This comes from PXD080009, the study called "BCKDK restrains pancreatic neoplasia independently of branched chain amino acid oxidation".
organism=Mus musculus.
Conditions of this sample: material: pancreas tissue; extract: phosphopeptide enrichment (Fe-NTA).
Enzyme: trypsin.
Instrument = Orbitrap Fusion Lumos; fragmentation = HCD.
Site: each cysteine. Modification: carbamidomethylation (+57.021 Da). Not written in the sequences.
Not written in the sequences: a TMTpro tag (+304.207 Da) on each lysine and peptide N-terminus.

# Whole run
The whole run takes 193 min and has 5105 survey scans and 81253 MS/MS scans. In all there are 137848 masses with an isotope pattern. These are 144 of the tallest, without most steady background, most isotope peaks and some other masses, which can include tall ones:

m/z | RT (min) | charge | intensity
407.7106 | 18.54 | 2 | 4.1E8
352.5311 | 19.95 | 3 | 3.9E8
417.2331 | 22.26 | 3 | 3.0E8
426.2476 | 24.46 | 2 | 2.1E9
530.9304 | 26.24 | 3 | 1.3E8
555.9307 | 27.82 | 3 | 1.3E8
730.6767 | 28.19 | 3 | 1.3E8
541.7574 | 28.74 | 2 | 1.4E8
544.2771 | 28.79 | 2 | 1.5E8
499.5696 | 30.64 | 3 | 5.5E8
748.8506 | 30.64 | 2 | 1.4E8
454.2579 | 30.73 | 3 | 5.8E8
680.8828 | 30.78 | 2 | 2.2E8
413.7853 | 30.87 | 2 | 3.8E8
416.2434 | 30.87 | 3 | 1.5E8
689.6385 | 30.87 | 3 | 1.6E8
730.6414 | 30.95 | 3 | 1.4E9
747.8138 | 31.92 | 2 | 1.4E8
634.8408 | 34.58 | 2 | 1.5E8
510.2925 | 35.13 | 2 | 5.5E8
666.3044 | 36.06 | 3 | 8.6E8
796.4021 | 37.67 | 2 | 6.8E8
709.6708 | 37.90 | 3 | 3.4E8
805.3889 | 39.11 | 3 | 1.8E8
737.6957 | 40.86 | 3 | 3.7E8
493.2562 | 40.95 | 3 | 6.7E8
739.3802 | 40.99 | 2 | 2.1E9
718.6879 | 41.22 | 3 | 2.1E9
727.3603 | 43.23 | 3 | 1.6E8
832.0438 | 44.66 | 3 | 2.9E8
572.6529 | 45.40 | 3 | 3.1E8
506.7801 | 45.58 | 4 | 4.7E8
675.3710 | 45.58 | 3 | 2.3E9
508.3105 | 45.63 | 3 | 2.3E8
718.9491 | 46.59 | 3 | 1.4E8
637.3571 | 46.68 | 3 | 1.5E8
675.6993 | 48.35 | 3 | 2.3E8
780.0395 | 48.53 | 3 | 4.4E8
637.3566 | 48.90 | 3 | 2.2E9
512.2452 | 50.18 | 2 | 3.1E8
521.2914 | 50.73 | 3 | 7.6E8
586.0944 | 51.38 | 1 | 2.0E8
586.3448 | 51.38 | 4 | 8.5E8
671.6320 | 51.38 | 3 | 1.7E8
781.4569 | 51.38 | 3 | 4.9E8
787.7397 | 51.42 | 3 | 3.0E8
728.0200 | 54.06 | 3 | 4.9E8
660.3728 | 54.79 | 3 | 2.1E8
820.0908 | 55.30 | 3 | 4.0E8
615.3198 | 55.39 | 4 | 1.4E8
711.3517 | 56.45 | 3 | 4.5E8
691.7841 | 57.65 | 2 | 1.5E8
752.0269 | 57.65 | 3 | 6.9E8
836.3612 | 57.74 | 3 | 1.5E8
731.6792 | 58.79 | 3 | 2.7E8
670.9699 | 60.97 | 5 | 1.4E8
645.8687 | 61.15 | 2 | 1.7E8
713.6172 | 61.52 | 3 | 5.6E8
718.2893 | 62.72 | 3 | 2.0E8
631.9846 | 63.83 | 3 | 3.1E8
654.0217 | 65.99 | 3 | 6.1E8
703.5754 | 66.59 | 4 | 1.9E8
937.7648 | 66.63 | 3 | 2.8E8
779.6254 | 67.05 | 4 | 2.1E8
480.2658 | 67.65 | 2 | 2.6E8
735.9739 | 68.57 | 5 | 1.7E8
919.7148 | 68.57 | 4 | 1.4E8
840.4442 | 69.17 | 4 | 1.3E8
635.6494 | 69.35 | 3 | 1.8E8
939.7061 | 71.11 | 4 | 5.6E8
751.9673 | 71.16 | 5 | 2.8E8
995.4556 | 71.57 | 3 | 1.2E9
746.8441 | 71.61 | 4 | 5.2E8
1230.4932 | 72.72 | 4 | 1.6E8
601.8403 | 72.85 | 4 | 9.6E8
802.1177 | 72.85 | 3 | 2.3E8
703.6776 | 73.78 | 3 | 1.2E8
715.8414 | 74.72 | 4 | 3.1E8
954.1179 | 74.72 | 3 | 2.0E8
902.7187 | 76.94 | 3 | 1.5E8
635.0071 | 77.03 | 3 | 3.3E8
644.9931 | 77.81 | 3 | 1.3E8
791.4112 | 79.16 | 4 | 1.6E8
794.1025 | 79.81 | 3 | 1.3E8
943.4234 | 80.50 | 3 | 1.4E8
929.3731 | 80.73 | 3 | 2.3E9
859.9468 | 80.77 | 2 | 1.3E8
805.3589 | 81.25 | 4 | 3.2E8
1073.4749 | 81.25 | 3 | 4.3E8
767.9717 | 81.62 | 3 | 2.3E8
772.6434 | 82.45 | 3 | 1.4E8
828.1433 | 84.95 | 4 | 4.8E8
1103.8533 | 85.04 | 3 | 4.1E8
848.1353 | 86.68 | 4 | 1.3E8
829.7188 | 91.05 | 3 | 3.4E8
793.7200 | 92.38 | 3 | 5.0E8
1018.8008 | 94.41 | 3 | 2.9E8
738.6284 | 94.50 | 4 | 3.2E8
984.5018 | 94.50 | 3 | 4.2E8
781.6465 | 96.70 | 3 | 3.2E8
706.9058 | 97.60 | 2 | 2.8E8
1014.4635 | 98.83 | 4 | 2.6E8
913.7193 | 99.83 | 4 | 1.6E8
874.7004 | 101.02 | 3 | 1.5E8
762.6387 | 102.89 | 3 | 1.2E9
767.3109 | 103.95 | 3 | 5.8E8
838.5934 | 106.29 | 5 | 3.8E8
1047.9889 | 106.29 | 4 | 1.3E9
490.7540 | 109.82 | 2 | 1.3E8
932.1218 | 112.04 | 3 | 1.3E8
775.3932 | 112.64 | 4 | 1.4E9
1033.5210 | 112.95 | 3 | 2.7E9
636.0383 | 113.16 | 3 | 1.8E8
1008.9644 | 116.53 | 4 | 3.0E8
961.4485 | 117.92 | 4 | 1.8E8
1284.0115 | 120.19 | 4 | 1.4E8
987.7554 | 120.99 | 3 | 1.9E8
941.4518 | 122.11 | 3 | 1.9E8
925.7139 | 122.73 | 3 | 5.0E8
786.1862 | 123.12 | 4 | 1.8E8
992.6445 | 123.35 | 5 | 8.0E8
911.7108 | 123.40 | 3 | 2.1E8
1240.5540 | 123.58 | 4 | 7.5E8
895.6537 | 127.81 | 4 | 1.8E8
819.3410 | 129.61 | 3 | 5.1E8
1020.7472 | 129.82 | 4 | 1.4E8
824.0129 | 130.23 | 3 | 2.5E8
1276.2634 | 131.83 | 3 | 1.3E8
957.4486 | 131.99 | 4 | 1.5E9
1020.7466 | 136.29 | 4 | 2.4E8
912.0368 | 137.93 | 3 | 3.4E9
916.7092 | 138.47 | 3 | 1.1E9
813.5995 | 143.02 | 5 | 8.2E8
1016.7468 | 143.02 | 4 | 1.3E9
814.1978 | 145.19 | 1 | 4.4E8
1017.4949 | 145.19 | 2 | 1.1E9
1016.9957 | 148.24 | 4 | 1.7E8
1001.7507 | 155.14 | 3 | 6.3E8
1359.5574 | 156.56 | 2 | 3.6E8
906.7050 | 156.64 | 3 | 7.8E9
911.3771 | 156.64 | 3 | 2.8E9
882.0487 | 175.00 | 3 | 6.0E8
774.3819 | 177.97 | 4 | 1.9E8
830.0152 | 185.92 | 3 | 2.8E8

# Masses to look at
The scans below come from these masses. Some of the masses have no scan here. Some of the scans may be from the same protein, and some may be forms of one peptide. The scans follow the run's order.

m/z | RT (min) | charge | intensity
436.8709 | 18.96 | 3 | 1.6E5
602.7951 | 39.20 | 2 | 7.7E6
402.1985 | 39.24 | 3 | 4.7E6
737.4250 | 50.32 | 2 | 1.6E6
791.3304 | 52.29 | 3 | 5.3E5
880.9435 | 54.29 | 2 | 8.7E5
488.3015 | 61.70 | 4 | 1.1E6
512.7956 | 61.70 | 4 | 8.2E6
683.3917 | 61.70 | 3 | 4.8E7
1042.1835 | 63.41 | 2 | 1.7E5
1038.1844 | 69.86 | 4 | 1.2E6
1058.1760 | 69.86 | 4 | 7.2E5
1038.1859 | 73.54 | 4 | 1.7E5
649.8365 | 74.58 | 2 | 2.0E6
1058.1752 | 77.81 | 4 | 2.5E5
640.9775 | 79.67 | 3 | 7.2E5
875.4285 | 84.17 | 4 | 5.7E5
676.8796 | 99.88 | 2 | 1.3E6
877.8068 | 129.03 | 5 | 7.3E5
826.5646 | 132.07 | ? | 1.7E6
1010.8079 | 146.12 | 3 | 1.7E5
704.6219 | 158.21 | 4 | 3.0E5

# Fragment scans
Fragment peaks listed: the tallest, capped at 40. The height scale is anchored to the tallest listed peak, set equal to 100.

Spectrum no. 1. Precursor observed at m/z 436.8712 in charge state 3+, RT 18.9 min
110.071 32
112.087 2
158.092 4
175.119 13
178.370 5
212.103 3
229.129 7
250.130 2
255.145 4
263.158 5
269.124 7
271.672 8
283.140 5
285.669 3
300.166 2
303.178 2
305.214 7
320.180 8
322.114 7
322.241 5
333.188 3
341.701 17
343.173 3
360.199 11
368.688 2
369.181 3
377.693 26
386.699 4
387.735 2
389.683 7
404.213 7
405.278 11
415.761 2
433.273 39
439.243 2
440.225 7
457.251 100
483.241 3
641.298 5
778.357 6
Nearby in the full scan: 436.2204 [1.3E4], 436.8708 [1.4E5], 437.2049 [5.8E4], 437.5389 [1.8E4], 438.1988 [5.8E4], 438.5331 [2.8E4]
Fragment annotation: {"y5": 457.251, "b1": 433.273, "imm. H": 110.071, "b4-H3PO4++": 377.693, "y1": 175.119, "y4": 360.199, "a1": 405.278, "b3-H3PO4++": 320.180, "y5-NH3": 440.225, "intact tag": 305.214, "y8-H3PO4++": 389.683, "precursor-H3PO4+++": 404.213, "y5++": 229.129, "y8-H3PO4": 778.357, "internal-PGGA": 283.140, "y7-H3PO4": 641.298, "y1-NH3": 158.092, "internal-PGG": 212.103, "b7-H3PO4++": 483.241, "b2++": 285.669, "y4-NH3": 343.173, "imm. R-NH3": 112.087, "y3": 303.178}
Sequence: QHS[Phospho]DPGGAR, probability 0.99
Source protein: Voltage-dependent calcium channel beta subunit-associated regulatory protein (Cbarp, Q66L44)

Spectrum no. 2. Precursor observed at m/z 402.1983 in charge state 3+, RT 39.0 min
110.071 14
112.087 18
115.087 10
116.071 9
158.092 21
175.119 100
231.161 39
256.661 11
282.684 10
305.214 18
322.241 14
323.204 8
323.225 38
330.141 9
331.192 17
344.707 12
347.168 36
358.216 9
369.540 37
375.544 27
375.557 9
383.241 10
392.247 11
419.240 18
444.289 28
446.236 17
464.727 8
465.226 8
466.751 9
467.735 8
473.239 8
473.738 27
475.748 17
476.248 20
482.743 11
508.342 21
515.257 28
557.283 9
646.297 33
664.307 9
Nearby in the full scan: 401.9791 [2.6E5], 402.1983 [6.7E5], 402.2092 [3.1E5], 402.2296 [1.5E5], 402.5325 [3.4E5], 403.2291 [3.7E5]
Fragment annotation: {"y1": 175.119, "b1++": 231.161, "precursor-H3PO4+++": 369.540, "y3": 347.168, "y6-H3PO4": 646.297, "y5-H3PO4": 515.257, "y1-NH3": 158.092, "intact tag": 305.214, "imm. R-NH3": 112.087, "b3-H3PO4++": 331.192, "y4": 446.236, "b6-H3PO4++": 466.751, "y3-NH3": 330.141}
Sequence: RMS[Phospho]VGDR, probability 0.99
Source protein: Tensin-1 (Tns1, E9Q0S6)

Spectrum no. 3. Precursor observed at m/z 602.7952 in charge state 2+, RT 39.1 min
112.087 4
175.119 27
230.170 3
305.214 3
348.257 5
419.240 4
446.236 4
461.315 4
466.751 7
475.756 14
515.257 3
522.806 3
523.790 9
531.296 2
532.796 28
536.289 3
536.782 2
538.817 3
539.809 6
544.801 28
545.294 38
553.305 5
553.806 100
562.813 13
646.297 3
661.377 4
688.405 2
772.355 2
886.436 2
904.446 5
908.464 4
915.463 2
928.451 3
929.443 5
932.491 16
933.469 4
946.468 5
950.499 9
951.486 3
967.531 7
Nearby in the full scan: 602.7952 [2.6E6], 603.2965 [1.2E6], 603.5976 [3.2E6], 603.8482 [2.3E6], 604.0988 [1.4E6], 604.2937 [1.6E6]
Fragment annotation: {"precursor-H3PO4++": 553.806, "y1": 175.119, "b6-H3PO4": 932.491, "b6-H3PO4++": 466.751, "y4": 446.236, "b1": 461.315, "b3-H3PO4": 661.377, "imm. R-NH3": 112.087, "y6-H3PO4": 646.297, "intact tag": 305.214, "y5-H3PO4": 515.257}
Sequence: RMS[Phospho]VGDR, probability 0.99
Source protein: Tensin-1 (Tns1, E9Q0S6)

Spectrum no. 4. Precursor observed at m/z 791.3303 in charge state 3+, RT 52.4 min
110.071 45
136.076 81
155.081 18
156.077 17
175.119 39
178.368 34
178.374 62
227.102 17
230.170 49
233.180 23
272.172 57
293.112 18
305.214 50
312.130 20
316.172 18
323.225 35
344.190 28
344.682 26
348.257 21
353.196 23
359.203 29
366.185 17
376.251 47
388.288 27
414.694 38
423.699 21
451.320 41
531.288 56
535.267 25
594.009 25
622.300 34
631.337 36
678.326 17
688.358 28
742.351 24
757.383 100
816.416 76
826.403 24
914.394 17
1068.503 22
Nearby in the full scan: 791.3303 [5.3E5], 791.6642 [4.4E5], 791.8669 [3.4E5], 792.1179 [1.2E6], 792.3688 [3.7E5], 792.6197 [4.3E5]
Fragment annotation: {"y7": 757.383, "imm. Y": 136.076, "b6-H3PO4": 816.416, "y2": 272.172, "y5": 531.288, "intact tag": 305.214, "b1": 376.251, "y1": 175.119, "b4-H3PO4": 631.337, "y3": 359.203, "b5-H3PO4": 688.358, "y8-H3PO4": 826.403, "y10-H3PO4": 1068.503, "a1": 348.257, "internal-YE": 293.112, "b6": 914.394, "internal-PE": 227.102}
Sequence: AAS[Phospho]DGQYENQS[Phospho]PEATSPR, probability 0.99
Source protein: Tensin-1 (Tns1, E9Q0S6)

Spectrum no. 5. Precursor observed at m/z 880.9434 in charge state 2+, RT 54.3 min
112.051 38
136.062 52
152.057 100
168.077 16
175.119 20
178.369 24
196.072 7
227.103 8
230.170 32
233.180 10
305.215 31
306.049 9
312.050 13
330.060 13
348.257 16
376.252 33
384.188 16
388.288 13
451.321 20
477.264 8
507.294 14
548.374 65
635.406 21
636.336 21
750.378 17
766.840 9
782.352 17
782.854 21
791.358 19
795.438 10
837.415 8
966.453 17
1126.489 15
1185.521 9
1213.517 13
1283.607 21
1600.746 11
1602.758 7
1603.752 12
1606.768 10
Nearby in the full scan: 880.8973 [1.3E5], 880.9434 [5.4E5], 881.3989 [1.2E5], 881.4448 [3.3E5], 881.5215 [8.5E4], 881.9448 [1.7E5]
Fragment annotation: {"y2": 548.374, "b1": 376.252, "intact tag": 305.215, "b3": 636.336, "y3": 635.406, "y1": 451.321, "b6": 966.453, "b4": 750.378, "a1": 348.257, "b7": 1126.489, "b2": 507.294, "b8": 1213.517, "y4": 795.438, "a8": 1185.521, "b5": 837.415}
Sequence: AMENSECSPK, probability 0.99
Source protein: Colipase (Clps, Q9CQC2)

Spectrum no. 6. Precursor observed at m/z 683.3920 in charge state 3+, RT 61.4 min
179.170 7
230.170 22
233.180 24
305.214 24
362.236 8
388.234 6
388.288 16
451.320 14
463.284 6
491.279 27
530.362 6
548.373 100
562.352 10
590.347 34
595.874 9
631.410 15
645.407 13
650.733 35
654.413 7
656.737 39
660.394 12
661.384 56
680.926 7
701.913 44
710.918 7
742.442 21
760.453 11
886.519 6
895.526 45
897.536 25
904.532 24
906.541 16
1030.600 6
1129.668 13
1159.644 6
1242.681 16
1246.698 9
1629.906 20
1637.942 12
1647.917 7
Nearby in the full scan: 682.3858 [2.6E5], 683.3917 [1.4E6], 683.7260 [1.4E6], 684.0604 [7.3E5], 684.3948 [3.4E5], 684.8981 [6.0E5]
Fragment annotation: {"y2": 548.373, "b4": 661.384, "b8-H3PO4++": 701.913, "precursor-H3PO4+++": 650.733, "b3": 590.347, "b2": 491.279, "intact tag": 305.214, "y3-H3PO4": 631.410, "y1": 451.320, "y6-H3PO4++": 645.407, "b7++": 660.394, "y4-H3PO4": 760.453, "a3": 562.352, "b6++": 595.874, "b1": 362.236, "y7-H3PO4++": 680.926, "a2": 463.284, "y2-H2O": 530.362}
Sequence: GEVAPKET[Phospho]PK, probability 0.99
Source protein: MARCKS-related protein (Marcksl1, P28667)

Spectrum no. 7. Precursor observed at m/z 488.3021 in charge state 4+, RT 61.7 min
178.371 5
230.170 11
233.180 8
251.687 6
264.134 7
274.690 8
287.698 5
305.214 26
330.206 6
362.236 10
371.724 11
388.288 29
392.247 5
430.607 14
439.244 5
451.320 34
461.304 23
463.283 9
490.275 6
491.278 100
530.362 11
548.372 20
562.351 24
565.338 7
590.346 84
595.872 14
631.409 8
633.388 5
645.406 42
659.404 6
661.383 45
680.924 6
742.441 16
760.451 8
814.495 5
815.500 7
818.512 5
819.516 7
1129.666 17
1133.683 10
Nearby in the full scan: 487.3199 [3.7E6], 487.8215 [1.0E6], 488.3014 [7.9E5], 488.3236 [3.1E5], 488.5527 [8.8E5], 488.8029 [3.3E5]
Relative to scan 6, the neutral mass is about 97.97 Da lighter. The peaks in common include scan 6's b1, b2, b3, b4, b6++, y1 and y2.
Fragment annotation: {"b2": 491.278, "b3": 590.346, "b4": 661.383, "y6++": 645.406, "y1": 451.320, "intact tag": 305.214, "a3": 562.351, "y2": 548.372, "y4-H2O": 742.441, "y6+++": 430.607, "b6++": 595.872, "y2-H2O": 530.362, "y4-H2O++": 371.724, "b1": 362.236, "a2": 463.283, "y3": 631.409, "y2++": 274.690, "y4": 760.451, "internal-PKE": 659.404, "y7++": 680.924, "a4": 633.388}
Sequence: GEVAPKET[Dehydrated]PK, probability 0.85; alternatively GEVAPKE[Dehydrated]TPK, probability 0.05
The peaks do not settle the modification site.
Source protein: MARCKS-related protein (Marcksl1, P28667)

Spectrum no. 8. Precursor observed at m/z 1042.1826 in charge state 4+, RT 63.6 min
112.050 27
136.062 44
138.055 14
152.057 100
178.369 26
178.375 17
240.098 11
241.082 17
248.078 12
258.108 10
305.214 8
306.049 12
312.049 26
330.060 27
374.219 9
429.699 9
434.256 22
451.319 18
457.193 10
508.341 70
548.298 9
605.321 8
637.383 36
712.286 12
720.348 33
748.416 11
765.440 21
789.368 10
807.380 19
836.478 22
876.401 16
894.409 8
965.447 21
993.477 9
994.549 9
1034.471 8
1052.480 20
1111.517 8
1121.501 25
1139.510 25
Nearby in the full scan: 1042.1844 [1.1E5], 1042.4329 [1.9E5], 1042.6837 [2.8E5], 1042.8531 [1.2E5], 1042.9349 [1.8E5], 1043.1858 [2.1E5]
Fragment annotation: {"y2": 508.341, "y3": 637.383, "b5": 720.348, "b10": 1139.510, "b10-H2O": 1121.501, "b1": 434.256, "y5": 836.478, "y4": 765.440, "b8": 965.447, "b9": 1052.480, "b6": 807.380, "y1": 451.319, "b7-H2O": 876.401, "y4-NH3": 748.416, "internal-EQ-H2O": 240.098, "internal-PTEE": 457.193, "b6-H2O": 789.368, "internal-EQ": 258.108, "y4-H2O++": 374.219, "y7": 994.549, "b3": 548.298, "intact tag": 305.214, "a10": 1111.517, "b9-H2O": 1034.471, "b4": 605.321, "b7": 894.409}
Sequence: EGGGDSSASSPTEEEQEQGEM[Oxidation]S[Phospho]ACSDEGTAQEGK, probability 0.35; alternatively EGGGDSSASSPTEEEQEQGEM[Oxidation]SACS[Phospho]DEGTAQEGK, probability 0.30; alternatively EGGGDSSASSPT[Phospho]EEEQEQGEM[Oxidation]SACSDEGTAQEGK, probability 0.15; alternatively EGGGDSSASS[Phospho]PTEEEQEQGEM[Oxidation]SACSDEGTAQEGK, probability 0.05
The peaks do not settle the modification site.
Source protein: MARCKS-related protein (Marcksl1, P28667)

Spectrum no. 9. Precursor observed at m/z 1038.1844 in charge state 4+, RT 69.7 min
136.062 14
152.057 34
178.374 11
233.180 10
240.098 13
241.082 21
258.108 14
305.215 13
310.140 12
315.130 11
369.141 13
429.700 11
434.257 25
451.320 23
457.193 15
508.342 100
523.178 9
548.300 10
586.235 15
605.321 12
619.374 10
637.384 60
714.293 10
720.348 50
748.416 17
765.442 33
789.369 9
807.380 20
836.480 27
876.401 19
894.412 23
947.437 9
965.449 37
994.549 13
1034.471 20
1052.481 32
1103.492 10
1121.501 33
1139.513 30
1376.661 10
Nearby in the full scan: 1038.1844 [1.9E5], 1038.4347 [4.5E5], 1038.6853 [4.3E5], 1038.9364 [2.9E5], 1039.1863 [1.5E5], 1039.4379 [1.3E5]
Fragment annotation: {"y2": 508.342, "y3": 637.384, "b5": 720.348, "b8": 965.449, "b10-H2O": 1121.501, "y4": 765.442, "b9": 1052.481, "b10": 1139.513, "y5": 836.480, "b1": 434.257, "y1": 451.320, "b7": 894.412, "b6": 807.380, "b9-H2O": 1034.471, "b7-H2O": 876.401, "y4-NH3": 748.416, "internal-PTEE": 457.193, "internal-PTEEE": 586.235, "internal-EQ": 258.108, "internal-EQ-H2O": 240.098, "intact tag": 305.215, "y7": 994.549, "b4": 605.321, "internal-EQG": 315.130, "b3": 548.300, "y3-H2O": 619.374, "internal-PTEEEQ": 714.293, "b8-H2O": 947.437, "b6-H2O": 789.369}
Sequence: EGGGDSSASSPTEEEQEQGEMS[Phospho]ACSDEGTAQEGK, probability 0.35; alternatively EGGGDSSASSPTEEEQEQGEMSACS[Phospho]DEGTAQEGK, probability 0.35; alternatively EGGGDSSASSPT[Phospho]EEEQEQGEMSACSDEGTAQEGK, probability 0.15; alternatively something else, probability 0.15
The peaks do not settle the modification site.
Source protein: MARCKS-related protein (Marcksl1, P28667)

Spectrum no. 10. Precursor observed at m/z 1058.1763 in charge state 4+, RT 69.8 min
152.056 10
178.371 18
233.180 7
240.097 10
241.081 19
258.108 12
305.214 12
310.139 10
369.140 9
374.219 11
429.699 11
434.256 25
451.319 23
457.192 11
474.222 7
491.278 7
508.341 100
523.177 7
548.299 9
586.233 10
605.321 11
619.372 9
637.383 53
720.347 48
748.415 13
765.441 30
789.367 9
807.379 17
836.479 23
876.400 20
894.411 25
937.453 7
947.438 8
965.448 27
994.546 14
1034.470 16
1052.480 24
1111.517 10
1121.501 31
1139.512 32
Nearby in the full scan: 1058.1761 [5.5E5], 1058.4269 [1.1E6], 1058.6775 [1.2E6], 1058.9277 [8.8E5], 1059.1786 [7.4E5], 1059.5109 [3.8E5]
Fragment annotation: {"y2": 508.341, "y3": 637.383, "b5": 720.347, "b10": 1139.512, "b10-H2O": 1121.501, "y4": 765.441, "b8": 965.448, "b7": 894.411, "b1": 434.256, "b9": 1052.480, "y5": 836.479, "y1": 451.319, "b7-H2O": 876.400, "b6": 807.379, "b9-H2O": 1034.470, "y7": 994.546, "y4-NH3": 748.415, "intact tag": 305.214, "internal-EQ": 258.108, "y4-H2O++": 374.219, "b4": 605.321, "internal-PTEE": 457.192, "internal-PTEEE": 586.233, "internal-EQ-H2O": 240.097, "a10": 1111.517, "b3": 548.299, "y3-H2O": 619.372, "b6-H2O": 789.367, "b8-H2O": 947.438, "a8": 937.453, "b2": 491.278}
Sequence: EGGGDSSASSPTEEEQEQGEMS[Phospho]ACS[Phospho]DEGTAQEGK, probability 0.35; alternatively EGGGDSSASSPT[Phospho]EEEQEQGEMS[Phospho]ACSDEGTAQEGK, probability 0.20; alternatively EGGGDSSASSPT[Phospho]EEEQEQGEMSACS[Phospho]DEGTAQEGK, probability 0.20; alternatively EGGGDSSASS[Phospho]PTEEEQEQGEMS[Phospho]ACSDEGTAQEGK, probability 0.05; alternatively something else, probability 0.20
The peaks do not settle the modification site.
Source protein: MARCKS-related protein (Marcksl1, P28667), if the peptide is right

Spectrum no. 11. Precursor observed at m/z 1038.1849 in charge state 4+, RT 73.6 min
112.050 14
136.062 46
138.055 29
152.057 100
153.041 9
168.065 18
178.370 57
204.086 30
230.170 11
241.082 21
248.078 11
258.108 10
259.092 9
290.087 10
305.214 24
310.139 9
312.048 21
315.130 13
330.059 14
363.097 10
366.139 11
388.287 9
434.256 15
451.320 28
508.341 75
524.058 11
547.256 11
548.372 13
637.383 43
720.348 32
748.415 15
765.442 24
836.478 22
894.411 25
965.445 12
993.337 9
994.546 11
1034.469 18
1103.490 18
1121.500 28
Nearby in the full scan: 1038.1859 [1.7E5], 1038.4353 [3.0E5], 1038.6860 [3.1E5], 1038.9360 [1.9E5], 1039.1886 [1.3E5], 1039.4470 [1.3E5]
Fragment annotation: {"y2": 508.341, "y3": 637.383, "b5": 720.348, "y1": 451.320, "b10-H3PO4": 1121.500, "b7": 894.411, "intact tag": 305.214, "y4": 765.442, "y5": 836.478, "b9-H2O": 1034.469, "y4-NH3": 748.415, "b1": 434.256, "internal-EQG": 315.130, "b8": 965.445, "y7": 994.546, "internal-CSD": 363.097}
Sequence: EGGGDSSASS[Phospho]PTEEEQEQGEMSACSDEGTAQEGK, probability 0.45; alternatively EGGGDSSAS[Phospho]SPTEEEQEQGEMSACSDEGTAQEGK, probability 0.25; alternatively EGGGDSSASSPTEEEQEQGEMS[Phospho]ACSDEGTAQEGK, probability 0.05; alternatively EGGGDSSASSPTEEEQEQGEMSACS[Phospho]DEGTAQEGK, probability 0.05; alternatively something else, probability 0.20
The peaks do not settle the modification site.
Source protein: MARCKS-related protein (Marcksl1, P28667)

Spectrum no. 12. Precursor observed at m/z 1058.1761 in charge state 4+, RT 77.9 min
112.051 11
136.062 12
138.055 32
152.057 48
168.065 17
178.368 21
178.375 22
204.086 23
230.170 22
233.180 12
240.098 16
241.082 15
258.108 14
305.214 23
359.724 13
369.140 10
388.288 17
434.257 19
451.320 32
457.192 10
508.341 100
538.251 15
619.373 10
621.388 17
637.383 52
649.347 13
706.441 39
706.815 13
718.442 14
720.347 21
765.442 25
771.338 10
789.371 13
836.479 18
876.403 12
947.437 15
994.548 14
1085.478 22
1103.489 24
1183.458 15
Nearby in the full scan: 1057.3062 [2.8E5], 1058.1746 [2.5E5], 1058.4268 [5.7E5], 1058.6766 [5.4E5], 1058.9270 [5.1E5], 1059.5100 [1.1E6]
Fragment annotation: {"y2": 508.341, "y3": 637.383, "y1": 451.320, "y4": 765.442, "intact tag": 305.214, "b5": 720.347, "b1": 434.257, "y5": 836.479, "b8-H3PO4": 947.437, "y7": 994.548, "b6-H3PO4": 789.371, "b7-H3PO4": 876.403, "y3-H2O": 619.373, "internal-PTEE": 457.192}
Sequence: EGGGDS[Phospho]SASS[Phospho]PTEEEQEQGEMSACSDEGTAQEGK, probability 0.20; alternatively EGGGDSS[Phospho]ASS[Phospho]PTEEEQEQGEMSACSDEGTAQEGK, probability 0.10; alternatively EGGGDSSAS[Phospho]S[Phospho]PTEEEQEQGEMSACSDEGTAQEGK, probability 0.10; alternatively EGGGDSSASS[Phospho]PTEEEQEQGEMSACS[Phospho]DEGTAQEGK, probability 0.10; alternatively something else, probability 0.50
The peaks do not settle the modification site.
Source protein: MARCKS-related protein (Marcksl1, P28667), if the peptide is right

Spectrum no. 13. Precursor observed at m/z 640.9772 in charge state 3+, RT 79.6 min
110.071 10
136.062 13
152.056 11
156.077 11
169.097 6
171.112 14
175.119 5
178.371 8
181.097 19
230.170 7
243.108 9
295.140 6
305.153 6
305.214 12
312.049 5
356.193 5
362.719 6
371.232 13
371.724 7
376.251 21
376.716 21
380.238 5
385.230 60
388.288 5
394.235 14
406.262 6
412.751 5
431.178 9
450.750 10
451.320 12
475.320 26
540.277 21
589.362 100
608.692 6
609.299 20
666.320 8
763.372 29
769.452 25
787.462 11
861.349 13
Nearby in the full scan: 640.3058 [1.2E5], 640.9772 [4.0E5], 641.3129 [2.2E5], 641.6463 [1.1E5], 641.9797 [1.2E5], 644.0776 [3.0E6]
Fragment annotation: {"b3": 589.362, "y8-H3PO4": 763.372, "b2": 475.320, "b5-H2O": 769.452, "b1": 376.251, "y5": 540.277, "y6-H3PO4": 609.299, "y8": 861.349, "intact tag": 305.214, "y1": 156.077, "b5": 787.462, "imm. H": 110.071, "y2": 243.108, "y8++": 431.178, "y7-H3PO4": 666.320, "internal-AP": 169.097, "y6-H3PO4++": 305.153, "y3": 356.193}
Sequence: AVNPTMAAPGS[Phospho]PSLSH, probability 0.98
Source protein: Tensin-1 (Tns1, E9Q0S6)

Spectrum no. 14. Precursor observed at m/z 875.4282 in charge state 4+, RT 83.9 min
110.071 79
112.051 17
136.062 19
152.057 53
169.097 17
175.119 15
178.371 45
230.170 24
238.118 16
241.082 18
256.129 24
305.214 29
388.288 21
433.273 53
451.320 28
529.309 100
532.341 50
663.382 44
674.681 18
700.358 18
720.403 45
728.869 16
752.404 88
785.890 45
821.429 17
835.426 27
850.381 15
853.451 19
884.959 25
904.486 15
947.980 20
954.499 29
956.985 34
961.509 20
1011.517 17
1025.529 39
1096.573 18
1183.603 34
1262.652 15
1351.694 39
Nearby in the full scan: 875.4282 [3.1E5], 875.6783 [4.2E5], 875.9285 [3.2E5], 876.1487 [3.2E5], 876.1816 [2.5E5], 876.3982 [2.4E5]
Fragment annotation: {"y5": 529.309, "y8-H3PO4": 752.404, "imm. H": 110.071, "b1": 433.273, "b2": 532.341, "b4": 720.403, "b13++": 785.890, "b3": 663.382, "y15-H3PO4": 1351.694, "y13-H3PO4": 1183.603, "b17++": 956.985, "y10-H3PO4": 954.499, "intact tag": 305.214, "b14++": 835.426, "b15++": 884.959, "internal-PAS": 256.129, "b7": 961.509, "b17-H2O++": 947.980, "y9-H3PO4": 853.451, "y12-H3PO4": 1096.573, "b11++": 700.358, "internal-PA": 169.097, "b12++": 728.869, "internal-PAS-H2O": 238.118, "y8": 850.381, "b10": 1262.652, "b6": 904.486, "y1": 175.119}
Sequence: QVMGPSGPGFHGNVVSGHPASAATTPGS[Phospho]PSLGR, probability 0.99
Source protein: Tensin-1 (Tns1, E9Q0S6)

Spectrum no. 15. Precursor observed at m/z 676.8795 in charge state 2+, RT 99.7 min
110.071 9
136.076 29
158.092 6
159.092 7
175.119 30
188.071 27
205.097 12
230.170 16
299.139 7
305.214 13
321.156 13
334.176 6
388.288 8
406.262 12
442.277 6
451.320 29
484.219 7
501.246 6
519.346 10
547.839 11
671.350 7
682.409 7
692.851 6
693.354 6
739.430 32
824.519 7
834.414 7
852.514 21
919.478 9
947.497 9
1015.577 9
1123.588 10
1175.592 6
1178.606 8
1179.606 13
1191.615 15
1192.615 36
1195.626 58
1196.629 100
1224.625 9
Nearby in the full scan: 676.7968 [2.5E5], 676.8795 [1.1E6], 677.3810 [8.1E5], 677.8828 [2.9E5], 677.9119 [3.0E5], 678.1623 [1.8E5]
Fragment annotation: {"b4": 739.430, "y1": 175.119, "imm. Y": 136.076, "b5": 852.514, "y2-NH3": 321.156, "intact tag": 305.214, "b1": 406.262, "b2": 519.346, "b6": 1015.577, "y7": 947.497, "y3-NH3": 484.219, "b3": 682.409, "y6": 834.414, "a5": 824.519, "y5": 671.350, "internal-LYG": 334.176, "y1-NH3": 158.092, "y3": 501.246}
Sequence: TLYGIYYR, probability 0.99
Source protein: Colipase (Clps, Q9CQC2)

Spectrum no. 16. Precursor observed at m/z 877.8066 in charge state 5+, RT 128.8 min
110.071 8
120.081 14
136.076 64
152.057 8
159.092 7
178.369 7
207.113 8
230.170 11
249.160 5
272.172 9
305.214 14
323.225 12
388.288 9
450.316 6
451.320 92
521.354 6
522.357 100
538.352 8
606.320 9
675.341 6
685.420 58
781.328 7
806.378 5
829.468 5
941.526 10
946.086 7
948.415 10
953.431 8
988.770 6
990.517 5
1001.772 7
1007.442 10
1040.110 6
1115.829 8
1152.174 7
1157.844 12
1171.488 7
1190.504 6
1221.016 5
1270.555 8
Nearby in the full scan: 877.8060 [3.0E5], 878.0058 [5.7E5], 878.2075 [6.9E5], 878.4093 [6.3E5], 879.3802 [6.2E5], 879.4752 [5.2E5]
Fragment annotation: {"y2": 522.357, "y1": 451.320, "imm. Y": 136.076, "y3": 685.420, "intact tag": 305.214, "imm. F": 120.081, "b13-H3PO4++": 948.415, "b2": 606.320, "b5-H3PO4": 953.431, "imm. H": 110.071, "b19-H3PO4++": 1270.555, "imm. W": 159.092, "b17-H3PO4++": 1171.488, "b3-H3PO4": 675.341, "b24+++": 1040.110, "b18-H3PO4++": 1221.016}
Sequence: WDS[Phospho]YDNFSGHREDGMEEVVGHTQGPLDGSLYAK, probability 0.90
Source protein: Tensin-1 (Tns1, E9Q0S6)

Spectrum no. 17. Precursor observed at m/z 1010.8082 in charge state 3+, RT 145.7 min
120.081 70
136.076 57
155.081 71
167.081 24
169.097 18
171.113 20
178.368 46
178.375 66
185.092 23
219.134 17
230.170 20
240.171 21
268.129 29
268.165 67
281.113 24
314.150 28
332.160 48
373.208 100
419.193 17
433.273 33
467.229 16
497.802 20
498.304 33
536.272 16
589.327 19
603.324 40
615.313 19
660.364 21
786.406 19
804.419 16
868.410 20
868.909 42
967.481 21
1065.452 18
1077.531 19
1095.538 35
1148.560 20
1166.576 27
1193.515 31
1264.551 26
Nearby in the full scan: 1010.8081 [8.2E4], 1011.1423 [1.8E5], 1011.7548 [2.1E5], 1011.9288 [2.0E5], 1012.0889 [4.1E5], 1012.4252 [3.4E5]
Fragment annotation: {"y4": 373.208, "imm. F": 120.081, "internal-PGL": 268.165, "imm. Y": 136.076, "internal-PSF": 332.160, "b8-H3PO4": 1095.538, "b1": 433.273, "b8": 1193.515, "internal-PSF-H2O": 314.150, "b9-H3PO4": 1166.576, "b9": 1264.551, "b4-H3PO4": 660.364, "b7-H3PO4": 967.481, "internal-PSFPVS": 615.313, "b3-H3PO4": 589.327, "b7": 1065.452, "y2": 219.134, "internal-SPAY": 419.193, "b6-H3PO4": 804.419, "y5": 536.272}
Sequence: QSS[Phospho]ASGYQAPSTPSFPVSPAYYPGLS, probability 0.45; alternatively QS[Phospho]SASGYQAPSTPSFPVSPAYYPGLS, probability 0.25; alternatively QSSAS[Phospho]GYQAPSTPSFPVSPAYYPGLS, probability 0.20
The peaks do not settle the modification site.
Source protein: Tensin-1 (Tns1, E9Q0S6)

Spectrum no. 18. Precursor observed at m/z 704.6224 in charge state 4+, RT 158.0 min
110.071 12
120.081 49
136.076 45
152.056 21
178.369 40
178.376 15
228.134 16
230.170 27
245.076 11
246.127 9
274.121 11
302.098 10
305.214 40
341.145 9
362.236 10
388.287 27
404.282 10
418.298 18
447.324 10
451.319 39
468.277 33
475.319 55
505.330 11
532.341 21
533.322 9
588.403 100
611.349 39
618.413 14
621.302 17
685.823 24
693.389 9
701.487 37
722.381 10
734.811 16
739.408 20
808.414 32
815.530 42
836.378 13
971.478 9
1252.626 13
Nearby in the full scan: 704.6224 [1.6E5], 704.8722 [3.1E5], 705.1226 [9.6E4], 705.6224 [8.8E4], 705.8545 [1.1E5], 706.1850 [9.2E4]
Fragment annotation: {"b3": 588.403, "b2": 475.319, "b5": 815.530, "intact tag": 305.214, "y2": 611.349, "y1": 451.319, "b4": 701.487, "y3": 739.408, "y3-NH3": 722.381, "b1": 362.236, "internal-EDG": 302.098, "a2": 447.324}
Sequence: GLIINLEDGEICLNSMQCK, probability 0.90
Source protein: Colipase (Clps, Q9CQC2)

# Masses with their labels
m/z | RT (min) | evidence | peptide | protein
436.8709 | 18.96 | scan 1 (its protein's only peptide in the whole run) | QHS[Phospho]DPGGAR | Cbarp (rests on one peptide)
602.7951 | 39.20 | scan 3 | RMS[Phospho]VGDR | Tns1
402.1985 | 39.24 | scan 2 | RMS[Phospho]VGDR | Tns1
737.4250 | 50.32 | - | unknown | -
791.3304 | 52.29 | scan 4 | AAS[Phospho]DGQYENQS[Phospho]PEATSPR | Tns1
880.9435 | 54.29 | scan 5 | AMENSECSPK | Clps
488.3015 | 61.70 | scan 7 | GEVAPKET[Dehydrated]PK (site uncertain) | Marcksl1
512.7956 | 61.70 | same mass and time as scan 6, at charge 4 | GEVAPKET[Phospho]PK | Marcksl1
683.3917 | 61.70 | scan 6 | GEVAPKET[Phospho]PK | Marcksl1
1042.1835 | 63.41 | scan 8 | EGGGDSSASSPTEEEQEQGEM[Oxidation]S[Phospho]ACSDEGTAQEGK (site uncertain) | Marcksl1
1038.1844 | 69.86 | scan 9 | EGGGDSSASSPTEEEQEQGEMS[Phospho]ACSDEGTAQEGK (site uncertain) | Marcksl1
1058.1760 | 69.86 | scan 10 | EGGGDSSASSPTEEEQEQGEMS[Phospho]ACS[Phospho]DEGTAQEGK (only a guess) | Marcksl1, if the peptide is right
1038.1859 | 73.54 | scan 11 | EGGGDSSASS[Phospho]PTEEEQEQGEMSACSDEGTAQEGK (site uncertain) | Marcksl1
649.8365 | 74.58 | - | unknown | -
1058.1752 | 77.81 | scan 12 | EGGGDS[Phospho]SASS[Phospho]PTEEEQEQGEMSACSDEGTAQEGK (only a guess) | Marcksl1, if the peptide is right
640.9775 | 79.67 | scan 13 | AVNPTMAAPGS[Phospho]PSLSH | Tns1
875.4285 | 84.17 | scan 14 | QVMGPSGPGFHGNVVSGHPASAATTPGS[Phospho]PSLGR | Tns1
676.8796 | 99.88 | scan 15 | TLYGIYYR | Clps
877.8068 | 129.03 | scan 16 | WDS[Phospho]YDNFSGHREDGMEEVVGHTQGPLDGSLYAK | Tns1
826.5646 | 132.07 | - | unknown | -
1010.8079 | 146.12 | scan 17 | QSS[Phospho]ASGYQAPSTPSFPVSPAYYPGLS (site uncertain) | Tns1
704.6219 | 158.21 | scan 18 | GLIINLEDGEICLNSMQCK | Clps

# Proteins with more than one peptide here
- Scans 2, 3, 4, 13, 14, 16 and 17: 6 peptides of Tensin-1 (Tns1, E9Q0S6). These scans cover residues 507-539, 1052-1069, 1353-1368, 1370-1402, 1493-1518 and 1545-1551 of its 1888 residues.
- Scans 5, 15 and 18: 3 peptides of Colipase (Clps, Q9CQC2). These scans cover residues 24-42 and 61-78 of its 113 residues.
- Scans 6, 7, 8, 9 and 11: 2 peptides of MARCKS-related protein (Marcksl1, P28667). These scans cover residues 78-87 and 111-144 of its 200 residues. Scans 10 and 12 may belong here too.